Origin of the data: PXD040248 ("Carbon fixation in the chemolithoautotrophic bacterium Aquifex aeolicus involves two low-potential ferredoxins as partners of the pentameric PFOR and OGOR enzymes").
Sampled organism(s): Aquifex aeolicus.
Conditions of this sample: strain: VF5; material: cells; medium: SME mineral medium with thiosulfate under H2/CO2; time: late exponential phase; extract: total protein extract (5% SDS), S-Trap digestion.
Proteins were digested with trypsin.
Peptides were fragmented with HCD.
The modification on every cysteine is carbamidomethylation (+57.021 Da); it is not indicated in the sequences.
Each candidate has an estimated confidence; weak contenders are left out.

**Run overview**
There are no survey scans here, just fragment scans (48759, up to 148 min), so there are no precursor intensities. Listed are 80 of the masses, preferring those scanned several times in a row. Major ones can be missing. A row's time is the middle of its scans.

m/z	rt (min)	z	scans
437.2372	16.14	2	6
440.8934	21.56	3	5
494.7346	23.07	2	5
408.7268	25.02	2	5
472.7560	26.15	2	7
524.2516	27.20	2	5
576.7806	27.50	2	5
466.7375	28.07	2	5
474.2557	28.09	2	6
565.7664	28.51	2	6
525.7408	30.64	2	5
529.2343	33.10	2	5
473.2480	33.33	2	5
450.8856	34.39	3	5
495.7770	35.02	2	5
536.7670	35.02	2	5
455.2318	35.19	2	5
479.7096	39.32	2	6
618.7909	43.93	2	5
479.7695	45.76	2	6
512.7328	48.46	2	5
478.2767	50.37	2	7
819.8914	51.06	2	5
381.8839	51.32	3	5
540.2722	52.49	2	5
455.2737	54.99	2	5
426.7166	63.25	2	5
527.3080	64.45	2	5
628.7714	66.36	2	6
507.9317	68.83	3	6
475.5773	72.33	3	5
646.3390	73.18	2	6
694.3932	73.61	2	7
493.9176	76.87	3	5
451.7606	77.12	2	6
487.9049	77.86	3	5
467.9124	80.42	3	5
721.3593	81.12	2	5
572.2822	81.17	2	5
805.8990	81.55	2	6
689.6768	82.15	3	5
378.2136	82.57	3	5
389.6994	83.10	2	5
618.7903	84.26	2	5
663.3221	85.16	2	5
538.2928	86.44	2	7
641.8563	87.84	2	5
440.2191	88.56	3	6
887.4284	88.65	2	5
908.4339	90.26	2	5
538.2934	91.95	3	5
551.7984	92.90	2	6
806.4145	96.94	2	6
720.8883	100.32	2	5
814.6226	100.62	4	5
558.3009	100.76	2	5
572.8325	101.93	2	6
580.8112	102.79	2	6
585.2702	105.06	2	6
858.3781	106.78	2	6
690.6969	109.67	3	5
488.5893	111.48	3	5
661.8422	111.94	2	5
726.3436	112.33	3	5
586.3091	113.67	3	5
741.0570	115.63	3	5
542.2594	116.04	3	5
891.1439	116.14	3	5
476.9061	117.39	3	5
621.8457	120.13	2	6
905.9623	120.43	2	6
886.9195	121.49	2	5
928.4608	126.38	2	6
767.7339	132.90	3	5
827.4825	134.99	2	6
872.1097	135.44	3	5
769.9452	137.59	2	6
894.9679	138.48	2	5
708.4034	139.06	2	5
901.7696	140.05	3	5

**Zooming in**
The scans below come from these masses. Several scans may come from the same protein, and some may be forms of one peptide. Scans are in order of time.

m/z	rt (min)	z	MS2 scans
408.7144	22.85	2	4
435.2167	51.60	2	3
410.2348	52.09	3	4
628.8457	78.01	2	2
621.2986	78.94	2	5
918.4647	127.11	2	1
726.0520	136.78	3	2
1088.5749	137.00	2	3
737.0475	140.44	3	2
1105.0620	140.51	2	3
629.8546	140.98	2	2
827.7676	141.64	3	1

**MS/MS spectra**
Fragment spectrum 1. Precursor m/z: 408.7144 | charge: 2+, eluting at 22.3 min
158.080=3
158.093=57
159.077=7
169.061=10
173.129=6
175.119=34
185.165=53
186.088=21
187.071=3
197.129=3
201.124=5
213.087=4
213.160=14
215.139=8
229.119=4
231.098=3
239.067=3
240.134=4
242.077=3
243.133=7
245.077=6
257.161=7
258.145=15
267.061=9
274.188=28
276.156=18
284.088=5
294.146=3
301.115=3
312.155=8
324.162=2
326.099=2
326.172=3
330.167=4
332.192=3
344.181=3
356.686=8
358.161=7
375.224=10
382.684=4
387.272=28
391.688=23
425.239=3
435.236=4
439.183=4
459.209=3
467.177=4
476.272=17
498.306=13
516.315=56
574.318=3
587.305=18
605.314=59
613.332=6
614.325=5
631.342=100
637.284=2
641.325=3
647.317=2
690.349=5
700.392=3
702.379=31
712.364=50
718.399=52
Identified fragments:
y5 631.34
a2 158.09
y4 516.32
int(LV-CO) 185.17
y1 175.12
y6 702.38
y2 274.19
y3 387.27
b2 186.09
int(LV) 213.16
y4-H2O 498.31
b2-NH3 169.06
int(EL-CO) 215.14
int(AD-CO) 159.08
int(EL) 243.13
y2-NH3 257.16
int(DEL) 358.16
y5-H2O 613.33
int(DE) 245.08
b3-NH3 284.09
int(AD) 187.07
b3 301.12
Hits:
1. NADELVR (99%)

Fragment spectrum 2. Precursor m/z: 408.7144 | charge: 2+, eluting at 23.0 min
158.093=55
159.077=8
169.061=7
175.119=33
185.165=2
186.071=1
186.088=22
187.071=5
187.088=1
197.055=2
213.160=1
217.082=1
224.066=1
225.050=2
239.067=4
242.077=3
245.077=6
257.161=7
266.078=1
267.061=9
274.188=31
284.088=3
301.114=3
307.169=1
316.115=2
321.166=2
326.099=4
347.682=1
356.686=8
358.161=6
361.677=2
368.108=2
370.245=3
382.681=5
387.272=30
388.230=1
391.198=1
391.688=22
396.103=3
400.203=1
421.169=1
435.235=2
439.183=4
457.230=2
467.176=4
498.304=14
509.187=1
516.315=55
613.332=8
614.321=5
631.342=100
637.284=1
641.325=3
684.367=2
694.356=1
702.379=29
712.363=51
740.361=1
Same precursor as scan 1. Recurring here: scan 1's b2, b3, y1, y2, y3, y4, y5 and y6.
Identified fragments:
y5 631.34
a2 158.09
y4 516.32
y1 175.12
y2 274.19
y3 387.27
y6 702.38
b2 186.09
y4-H2O 498.30
y5-H2O 613.33
int(AD-CO) 159.08
b2-NH3 169.06
y2-NH3 257.16
int(DE) 245.08
int(DEL) 358.16
int(AD) 187.07
y5-NH3 614.32
b3-NH3 284.09
y3-NH3 370.25
b3 301.11
int(ADE) 316.12
int(LV-CO) 185.17
y6-H2O 684.37
int(DELV) 457.23
int(DE-CO) 217.08
int(LV) 213.16
precursor-NH3++ 400.20
y5-H2O++ 307.17
Hits:
1. NADELVR (99%)

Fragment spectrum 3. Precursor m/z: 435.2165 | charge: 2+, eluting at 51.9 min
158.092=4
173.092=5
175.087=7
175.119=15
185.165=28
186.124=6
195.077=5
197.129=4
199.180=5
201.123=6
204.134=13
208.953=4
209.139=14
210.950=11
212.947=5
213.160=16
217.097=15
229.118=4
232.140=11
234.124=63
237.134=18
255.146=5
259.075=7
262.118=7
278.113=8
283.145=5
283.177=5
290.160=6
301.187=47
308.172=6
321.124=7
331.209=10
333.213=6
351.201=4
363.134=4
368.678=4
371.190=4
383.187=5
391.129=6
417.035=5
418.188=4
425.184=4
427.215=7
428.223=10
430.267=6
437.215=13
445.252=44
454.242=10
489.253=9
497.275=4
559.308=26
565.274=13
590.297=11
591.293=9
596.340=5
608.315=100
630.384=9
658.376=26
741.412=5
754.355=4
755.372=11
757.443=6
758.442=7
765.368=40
Identified fragments:
y5 608.32
a2 234.12
y4 445.25
y1 175.12
y2 232.14
y3 331.21
y4-NH3 428.22
y5-NH3 591.29
b2 262.12
b3 425.18
y1-NH3 158.09
Hits:
1. NFYNVGR (99%)

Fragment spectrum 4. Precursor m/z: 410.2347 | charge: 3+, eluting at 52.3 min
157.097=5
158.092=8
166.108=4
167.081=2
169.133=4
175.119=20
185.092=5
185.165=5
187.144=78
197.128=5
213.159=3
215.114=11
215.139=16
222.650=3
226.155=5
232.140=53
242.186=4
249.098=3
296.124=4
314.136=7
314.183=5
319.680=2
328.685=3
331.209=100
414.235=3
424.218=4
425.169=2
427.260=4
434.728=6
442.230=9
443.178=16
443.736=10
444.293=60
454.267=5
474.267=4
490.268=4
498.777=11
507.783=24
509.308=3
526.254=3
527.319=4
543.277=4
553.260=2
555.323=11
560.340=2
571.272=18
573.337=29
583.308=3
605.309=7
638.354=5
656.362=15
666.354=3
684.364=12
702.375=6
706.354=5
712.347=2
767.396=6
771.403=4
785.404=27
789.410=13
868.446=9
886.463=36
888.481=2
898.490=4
Identified fragments:
y3 331.21
a2 187.14
y4 444.29
y2 232.14
y8 886.46
y5 573.34
b7 785.40
y9++ 507.78
y1 175.12
int(PSEE) 443.18
b2 215.14
b6 656.36
y7 789.41
y6-H2O 684.36
y2-NH3 215.11
y5-H2O 555.32
y9-H2O++ 498.78
y8++ 443.74
int(KPSE) 442.23
y8-H2O 868.45
y1-NH3 158.09
int(PSE) 314.14
b7-H2O 767.40
y6 702.38
y8-H2O++ 434.73
int(KP) 226.16
b6-H2O 638.35
y3-NH3 314.18
int(PS) 185.09
int(VG) 157.10
int(LV-CO) 185.17
b2-H2O 197.13
y7-H2O 771.40
b5 527.32
int(LK) 242.19
int(PSE-H2O) 296.12
b8 898.49
y3++ 166.11
int(LV) 213.16
b5-H2O 509.31
b6++ 328.69
y4++ 222.65
b6-H2O++ 319.68
int(PS-H2O) 167.08
Hits:
1. TLKPSEELVGR (99%)

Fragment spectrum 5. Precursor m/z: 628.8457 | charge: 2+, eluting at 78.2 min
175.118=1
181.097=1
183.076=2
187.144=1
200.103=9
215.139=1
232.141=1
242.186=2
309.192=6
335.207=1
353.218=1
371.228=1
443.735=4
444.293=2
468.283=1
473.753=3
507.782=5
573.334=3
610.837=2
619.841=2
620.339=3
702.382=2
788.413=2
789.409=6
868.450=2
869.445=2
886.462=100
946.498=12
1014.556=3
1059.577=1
Compared with scan 4, this peptide measures about 27.99 Da heavier. The peaks in common include scan 4's y2, y4, y5, y6, y7, y8, y8++ and y9++.
Identified fragments:
y8 886.46
y7 789.41
y9++ 507.78
y8++ 443.74
y5 573.33
y9 1014.56
precursor-H2O++ 13C 620.34
precursor-H2O++ 619.84
y8-H2O 868.45
y4 444.29
y6 702.38
int(LK) 242.19
b3-H2O 353.22
y2 232.14
y1 175.12
b4 468.28
a2 215.14
b3 371.23
Hits:
1. (fo)-TLKPSEELVGR (90%)

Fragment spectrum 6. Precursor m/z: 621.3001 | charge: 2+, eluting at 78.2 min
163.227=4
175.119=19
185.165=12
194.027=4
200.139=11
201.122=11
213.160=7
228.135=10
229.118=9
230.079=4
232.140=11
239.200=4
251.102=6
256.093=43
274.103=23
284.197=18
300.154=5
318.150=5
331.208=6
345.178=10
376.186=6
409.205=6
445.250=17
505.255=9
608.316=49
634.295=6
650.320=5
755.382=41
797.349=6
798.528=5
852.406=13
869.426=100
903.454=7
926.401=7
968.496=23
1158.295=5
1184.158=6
Against scan 3, the neutral mass is about 372.17 Da heavier. Recurring here: that scan's y1, y2, y3, y4 and y5. Shifted by that mass: scan 3's b3 to 797.35 (b7 here).
Identified fragments:
y7 869.43
y5 608.32
b3-H2O 256.09
y6 755.38
y8 968.50
b3 274.10
y1 175.12
y4 445.25
y7-NH3 852.41
y2 232.14
int(EV-CO) 201.12
int(EV) 229.12
y3 331.21
b7 797.35
Hits:
1. GSEVNFYNVGR (99%)

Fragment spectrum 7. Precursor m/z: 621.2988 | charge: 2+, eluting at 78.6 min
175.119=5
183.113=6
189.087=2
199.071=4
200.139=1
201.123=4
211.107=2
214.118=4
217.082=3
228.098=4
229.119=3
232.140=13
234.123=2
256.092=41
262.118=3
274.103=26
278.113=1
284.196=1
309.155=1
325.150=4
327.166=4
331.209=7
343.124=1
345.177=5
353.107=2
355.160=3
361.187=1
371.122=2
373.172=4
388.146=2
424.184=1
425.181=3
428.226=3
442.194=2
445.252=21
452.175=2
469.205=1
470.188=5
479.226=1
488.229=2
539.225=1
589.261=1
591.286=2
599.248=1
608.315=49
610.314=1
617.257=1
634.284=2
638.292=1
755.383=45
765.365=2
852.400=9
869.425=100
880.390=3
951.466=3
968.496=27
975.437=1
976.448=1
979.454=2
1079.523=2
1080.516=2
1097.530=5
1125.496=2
Same precursor as scan 6 and at about the same time. The peaks in common include scan 6's y1, y2, y3, y4, y5, y6, y7 and y8.
Identified fragments:
y7 869.43
y5 608.32
y6 755.38
b3-H2O 256.09
y8 968.50
b3 274.10
y4 445.25
y2 232.14
y7-NH3 852.40
y3 331.21
y9 1097.53
y1 175.12
a4 345.18
b5-NH3 470.19
int(EV-CO) 201.12
b4 373.17
int(VN) 214.12
int(SE-H2O) 199.07
int(EV) 229.12
y8-NH3 951.47
int(NF) 262.12
b4-H2O 355.16
int(SE) 217.08
int(NFY) 425.18
y4-NH3 428.23
int(NF-CO) 234.12
int(EV-H2O) 211.11
y5-NH3 591.29
b6 634.28
y9-NH3 1080.52
int(SE-CO) 189.09
y9-H2O 1079.52
int(YN) 278.11
b5-H2O 469.21
b6-NH3 617.26
int(NFYN) 539.23
int(VNF) 361.19
Hits:
1. GSEVNFYNVGR (99%)

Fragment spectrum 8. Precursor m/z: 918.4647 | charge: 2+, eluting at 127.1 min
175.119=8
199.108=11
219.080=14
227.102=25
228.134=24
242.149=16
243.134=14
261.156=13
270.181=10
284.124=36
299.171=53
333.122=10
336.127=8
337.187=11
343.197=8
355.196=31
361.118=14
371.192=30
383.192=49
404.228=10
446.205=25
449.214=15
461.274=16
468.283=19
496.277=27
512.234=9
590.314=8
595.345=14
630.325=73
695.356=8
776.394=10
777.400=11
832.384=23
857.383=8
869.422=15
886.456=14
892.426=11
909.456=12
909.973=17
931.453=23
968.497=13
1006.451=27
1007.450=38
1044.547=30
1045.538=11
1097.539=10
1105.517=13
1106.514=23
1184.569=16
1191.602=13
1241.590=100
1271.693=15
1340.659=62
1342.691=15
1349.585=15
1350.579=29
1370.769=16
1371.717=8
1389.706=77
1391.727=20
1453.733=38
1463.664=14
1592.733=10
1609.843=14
Against scan 6, this peptide measures about 594.33 Da heavier. The peaks in common include that scan's y1, y7 and y8.
Identified fragments:
y11 1241.59
y12 1340.66
b4 383.19
y13 1453.73
b3 284.12
a4 355.20
b5 496.28
b2 227.10
a5 468.28
y10 1184.57
y7 869.42
b6 595.35
y15 1609.84
y8 968.50
precursor-H2O++ 909.46
a2 199.11
int(GVL) 270.18
y9 1097.54
y1 175.12
Hits:
1. PEGVLVGSEVNFYNVGR (99%)

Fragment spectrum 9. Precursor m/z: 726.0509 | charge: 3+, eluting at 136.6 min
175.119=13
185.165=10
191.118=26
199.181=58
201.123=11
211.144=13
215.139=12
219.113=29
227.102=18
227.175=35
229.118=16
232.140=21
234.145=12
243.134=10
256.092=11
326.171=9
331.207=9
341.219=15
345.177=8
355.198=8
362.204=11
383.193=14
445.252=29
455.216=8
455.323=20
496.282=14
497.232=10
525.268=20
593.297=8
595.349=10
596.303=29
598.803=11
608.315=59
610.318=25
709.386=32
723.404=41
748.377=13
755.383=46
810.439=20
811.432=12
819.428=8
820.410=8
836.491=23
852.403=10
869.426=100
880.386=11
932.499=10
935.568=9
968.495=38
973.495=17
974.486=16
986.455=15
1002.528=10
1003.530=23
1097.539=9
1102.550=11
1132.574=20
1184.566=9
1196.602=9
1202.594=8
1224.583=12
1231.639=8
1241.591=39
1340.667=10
Relative to scan 8, this peptide measures about 340.22 Da heavier. The peaks in common include scan 8's y1, y7, y8, y9, y10, y11 and y12. Moved by the same mass: scan 8's b4 to 723.40 (b7 here), b5 to 836.49 (b8 here).
Identified fragments:
y7 869.43
y5 608.32
a2 199.18
y6 755.38
b7 723.40
y11 1241.59
y8 968.50
b2 227.18
y4 445.25
b8 836.49
y2 232.14
int(PE) 227.10
int(EV) 229.12
b3 341.22
int(PEGV) 383.19
y1 175.12
int(EV-CO) 201.12
y7-NH3 852.40
int(PEGVLV) 595.35
y12 1340.67
y9 1097.54
y10 1184.57
y3 331.21
Hits:
1. IINPEGVLVGSEVNFYNVGR (99%)

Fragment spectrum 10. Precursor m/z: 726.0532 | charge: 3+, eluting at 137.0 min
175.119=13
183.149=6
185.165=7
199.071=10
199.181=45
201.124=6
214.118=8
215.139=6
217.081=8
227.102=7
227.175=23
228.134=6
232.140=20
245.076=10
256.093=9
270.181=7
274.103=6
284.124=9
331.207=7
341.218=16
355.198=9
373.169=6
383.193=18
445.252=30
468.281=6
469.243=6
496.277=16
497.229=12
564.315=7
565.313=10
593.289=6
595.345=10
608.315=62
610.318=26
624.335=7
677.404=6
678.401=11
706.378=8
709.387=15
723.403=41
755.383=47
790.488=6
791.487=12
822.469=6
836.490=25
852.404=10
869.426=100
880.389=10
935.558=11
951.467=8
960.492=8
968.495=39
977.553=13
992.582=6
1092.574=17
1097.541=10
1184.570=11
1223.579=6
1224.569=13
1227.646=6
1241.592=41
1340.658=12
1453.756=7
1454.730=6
Same precursor as scan 9 and at about the same time. Shared peaks include that scan's y5, y6, y7, y8, y9, y10, y11 and y12.
Identified fragments:
y7 869.43
y5 608.32
y6 755.38
a2 199.18
b7 723.40
y11 1241.59
y8 968.50
y4 445.25
b8 836.49
b2 227.18
y2 232.14
int(PEGV) 383.19
b3 341.22
int(PEGVL) 496.28
y11-NH3 1224.57
y1 175.12
y12 1340.66
y10 1184.57
b9 935.56
y7-NH3 852.40
int(SE-H2O) 199.07
int(PEGVLV) 595.35
y9 1097.54
int(GSE-H2O) 256.09
int(PEG) 284.12
b7-NH3 706.38
y8-NH3 951.47
int(SE) 217.08
int(VN) 214.12
y3 331.21
b6 624.34
int(GVL) 270.18
y13 1453.76
int(PE) 227.10
int(IN) 228.13
y11-H2O 1223.58
int(GSE) 274.10
int(VGSE) 373.17
b10 992.58
Hits:
1. IINPEGVLVGSEVNFYNVGR (99%)

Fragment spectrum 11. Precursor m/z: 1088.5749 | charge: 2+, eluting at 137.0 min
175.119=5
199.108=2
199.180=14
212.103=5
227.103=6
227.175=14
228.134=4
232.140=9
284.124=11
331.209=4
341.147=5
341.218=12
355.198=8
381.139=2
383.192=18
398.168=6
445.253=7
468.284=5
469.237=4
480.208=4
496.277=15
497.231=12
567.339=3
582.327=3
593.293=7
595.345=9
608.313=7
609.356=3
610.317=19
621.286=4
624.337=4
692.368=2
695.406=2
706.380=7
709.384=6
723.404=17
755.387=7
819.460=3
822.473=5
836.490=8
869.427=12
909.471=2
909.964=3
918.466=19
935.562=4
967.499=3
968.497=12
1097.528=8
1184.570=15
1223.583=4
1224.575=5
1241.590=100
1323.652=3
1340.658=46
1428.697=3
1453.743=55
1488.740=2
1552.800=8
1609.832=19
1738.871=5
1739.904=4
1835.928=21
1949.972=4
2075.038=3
Same neutral mass as scan 10, in a different charge state and at about the same time. The peaks in common include that scan's y6, y7, y8, y9, y10, y11, y12 and y13.
Identified fragments:
y11 1241.59
y13 1453.74
y12 1340.66
y17 1835.93
y15 1609.83
y17++ 918.47
int(PEGV) 383.19
b7 723.40
int(PEGVL) 496.28
y10 1184.57
b2 227.18
a2 199.18
y7 869.43
y8 968.50
b3 341.22
int(PEG) 284.12
y2 232.14
int(PEGVLV) 595.35
y9 1097.53
b8 836.49
y14 1552.80
y4 445.25
y5 608.31
y6 755.39
b7-NH3 706.38
int(PE) 227.10
int(NPEG) 398.17
int(NPE) 341.15
y16 1738.87
int(NP) 212.10
y11-NH3 1224.58
y1 175.12
b9 935.56
int(IN) 228.13
y3 331.21
y18 1949.97
b6 624.34
y11-H2O 1223.58
b8-NH3 819.46
int(PE-CO) 199.11
a7 695.41
Hits:
1. IINPEGVLVGSEVNFYNVGR (99%)

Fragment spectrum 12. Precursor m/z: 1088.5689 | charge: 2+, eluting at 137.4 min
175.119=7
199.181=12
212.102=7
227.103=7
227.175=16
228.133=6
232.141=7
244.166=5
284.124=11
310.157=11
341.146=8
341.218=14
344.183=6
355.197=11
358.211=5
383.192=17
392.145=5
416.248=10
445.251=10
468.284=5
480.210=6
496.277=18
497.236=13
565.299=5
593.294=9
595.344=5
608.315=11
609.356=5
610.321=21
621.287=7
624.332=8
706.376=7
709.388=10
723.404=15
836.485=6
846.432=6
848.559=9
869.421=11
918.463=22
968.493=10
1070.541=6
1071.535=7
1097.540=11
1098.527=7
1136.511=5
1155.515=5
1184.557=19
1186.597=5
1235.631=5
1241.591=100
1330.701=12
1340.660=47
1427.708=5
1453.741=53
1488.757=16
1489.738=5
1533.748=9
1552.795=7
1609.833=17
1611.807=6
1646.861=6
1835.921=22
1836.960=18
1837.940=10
Same neutral mass as scan 9, at another charge. Shared peaks include scan 9's y4, y5, y7, y8, y9, y10, y11 and y12.
Identified fragments:
y11 1241.59
y13 1453.74
y12 1340.66
y17 1835.92
y17++ 918.46
y10 1184.56
int(PEGVL) 496.28
y15 1609.83
int(PEGV) 383.19
b2 227.18
b7 723.40
b3 341.22
a2 199.18
y9 1097.54
y5 608.32
y7 869.42
int(PEG) 284.12
y4 445.25
y8 968.49
int(NPE) 341.15
b6 624.33
int(NP) 212.10
y1 175.12
b7-NH3 706.38
y2 232.14
y14 1552.80
int(PE) 227.10
int(IN) 228.13
b8 836.49
int(PEGVLV) 595.34
Hits:
1. IINPEGVLVGSEVNFYNVGR (99%)

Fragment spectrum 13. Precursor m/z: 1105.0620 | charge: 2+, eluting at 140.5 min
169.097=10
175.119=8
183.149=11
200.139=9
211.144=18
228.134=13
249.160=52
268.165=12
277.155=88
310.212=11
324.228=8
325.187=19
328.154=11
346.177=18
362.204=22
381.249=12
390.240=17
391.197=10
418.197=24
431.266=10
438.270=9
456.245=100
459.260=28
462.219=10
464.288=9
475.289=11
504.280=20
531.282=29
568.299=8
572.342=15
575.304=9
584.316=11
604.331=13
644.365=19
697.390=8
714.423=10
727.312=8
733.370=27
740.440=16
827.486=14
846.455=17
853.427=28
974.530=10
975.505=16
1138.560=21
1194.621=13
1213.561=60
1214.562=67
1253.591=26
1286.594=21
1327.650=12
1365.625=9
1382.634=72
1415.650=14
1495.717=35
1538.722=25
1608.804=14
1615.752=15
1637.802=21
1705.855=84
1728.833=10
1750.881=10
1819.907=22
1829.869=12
Identified fragments:
b4 459.26
y14 1538.72
y15 1637.80
b3 346.18
y7 740.44
b5 572.34
y8 827.49
y11 1194.62
y9 974.53
a4 431.27
y16 1750.88
b12-NH3 1365.63
y1 175.12
Hits:
1. PTFLLVNDDGYFSPGINALR (90%)

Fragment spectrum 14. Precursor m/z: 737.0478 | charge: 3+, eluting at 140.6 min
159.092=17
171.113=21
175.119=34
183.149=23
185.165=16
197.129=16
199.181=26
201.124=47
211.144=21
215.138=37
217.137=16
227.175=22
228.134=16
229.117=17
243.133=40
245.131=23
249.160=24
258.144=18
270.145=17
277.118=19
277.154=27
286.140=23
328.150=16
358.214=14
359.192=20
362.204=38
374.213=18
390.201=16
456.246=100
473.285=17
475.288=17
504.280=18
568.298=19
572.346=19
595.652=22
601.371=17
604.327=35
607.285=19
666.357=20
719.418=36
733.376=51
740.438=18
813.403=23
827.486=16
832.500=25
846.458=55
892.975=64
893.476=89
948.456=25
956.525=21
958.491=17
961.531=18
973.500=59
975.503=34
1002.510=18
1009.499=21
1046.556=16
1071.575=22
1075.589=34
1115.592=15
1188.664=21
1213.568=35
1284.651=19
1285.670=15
Same neutral mass as scan 13, at another charge and at about the same time. Recurring here: that scan's b5, y1, y7 and y8.
Identified fragments:
y1 175.12
y9-H2O 956.53
a2 171.11
b5 572.35
y7 740.44
y4 473.29
y8 827.49
Hits:
1. PTFLLVNDDGYFSPGINALR (90%)

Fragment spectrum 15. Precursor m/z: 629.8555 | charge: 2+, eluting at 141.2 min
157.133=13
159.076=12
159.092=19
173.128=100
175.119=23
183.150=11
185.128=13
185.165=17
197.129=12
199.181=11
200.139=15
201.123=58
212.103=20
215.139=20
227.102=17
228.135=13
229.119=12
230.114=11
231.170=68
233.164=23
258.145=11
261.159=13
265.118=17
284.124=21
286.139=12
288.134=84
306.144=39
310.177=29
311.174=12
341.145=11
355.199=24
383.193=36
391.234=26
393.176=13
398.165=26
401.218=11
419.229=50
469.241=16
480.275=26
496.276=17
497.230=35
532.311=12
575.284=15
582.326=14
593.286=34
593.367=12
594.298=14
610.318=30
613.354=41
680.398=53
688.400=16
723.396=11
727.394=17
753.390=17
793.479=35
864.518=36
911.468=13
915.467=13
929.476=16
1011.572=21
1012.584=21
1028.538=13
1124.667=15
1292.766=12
Identified fragments:
b3-H2O 288.13
y2 231.17
b4 419.23
y6 613.35
b3 306.14
int(PEGV) 383.19
a4 391.23
int(NPEG) 398.17
int(PEG) 284.12
int(PEGVL) 496.28
y7 727.39
b9 929.48
b10 1028.54
b9-H2O 911.47
b5 532.31
b2 159.08
int(EGV) 286.14
int(NPE) 341.15
b4-H2O 401.22
Hits:
1. GTFIINPEGVLV (99%)

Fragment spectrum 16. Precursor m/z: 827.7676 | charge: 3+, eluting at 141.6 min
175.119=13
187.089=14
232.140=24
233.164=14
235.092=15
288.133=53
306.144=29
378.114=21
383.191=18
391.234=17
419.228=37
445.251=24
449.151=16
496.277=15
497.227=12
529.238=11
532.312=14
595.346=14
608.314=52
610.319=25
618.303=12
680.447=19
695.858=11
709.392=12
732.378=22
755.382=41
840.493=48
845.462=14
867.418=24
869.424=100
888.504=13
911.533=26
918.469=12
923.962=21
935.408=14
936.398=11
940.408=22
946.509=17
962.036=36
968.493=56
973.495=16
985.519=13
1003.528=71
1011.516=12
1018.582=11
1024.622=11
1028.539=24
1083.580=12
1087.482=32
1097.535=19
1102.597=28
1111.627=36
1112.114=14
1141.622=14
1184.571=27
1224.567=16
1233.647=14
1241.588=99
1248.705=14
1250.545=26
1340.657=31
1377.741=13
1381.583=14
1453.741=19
Compared with scan 10, this peptide measures about 305.14 Da heavier. The peaks in common include scan 10's y6, y7, y8, y9, y10, y11, y12 and y13. Shifted by that mass: scan 10's b2 to 532.31 (b5 here), b7 to 1028.54 (b10 here), b8 to 1141.62 (b11 here).
Identified fragments:
y7 869.42
y11 1241.59
y8 968.49
b3-H2O 288.13
y5 608.31
y6 755.38
b4 419.23
y12 1340.66
b3 306.14
y10 1184.57
y4 445.25
b10 1028.54
y2 232.14
y13 1453.74
y9 1097.54
int(PEGV) 383.19
a4 391.23
y11-NH3 1224.57
int(PEGVL) 496.28
b5 532.31
int(PEGVLV) 595.35
b11 1141.62
y1 175.12
b10-NH3 1011.52
y17++ 918.47
Hits:
1. GTFIINPEGVLVGSEVNFYNVGR (99%)

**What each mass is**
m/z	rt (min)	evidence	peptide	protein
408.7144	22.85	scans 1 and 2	NADELVR	ahpC1
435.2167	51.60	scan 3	NFYNVGR	ahpC1
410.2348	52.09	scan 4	TLKPSEELVGR	ahpC1
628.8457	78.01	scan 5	(fo)-TLKPSEELVGR	ahpC1
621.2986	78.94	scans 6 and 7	GSEVNFYNVGR	ahpC1
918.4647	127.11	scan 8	PEGVLVGSEVNFYNVGR	ahpC1
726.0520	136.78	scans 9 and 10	IINPEGVLVGSEVNFYNVGR	ahpC1
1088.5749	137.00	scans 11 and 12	IINPEGVLVGSEVNFYNVGR	ahpC1
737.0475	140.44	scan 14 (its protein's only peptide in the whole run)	PTFLLVNDDGYFSPGINALR	surE (rests on one peptide)
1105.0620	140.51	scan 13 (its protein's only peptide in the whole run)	PTFLLVNDDGYFSPGINALR	surE (rests on one peptide)
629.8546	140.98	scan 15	GTFIINPEGVLV	ahpC1
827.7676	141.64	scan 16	GTFIINPEGVLVGSEVNFYNVGR	ahpC1

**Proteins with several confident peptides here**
- Scans 1, 2, 3, 4, 5, 6, 7, 8, 9, 10, 11, 12, 15 and 16: 8 peptides of Alkyl hydroperoxide reductase C (ahpC1, O66779). These scans cover residues 139-168 and 194-204 of its 211 residues.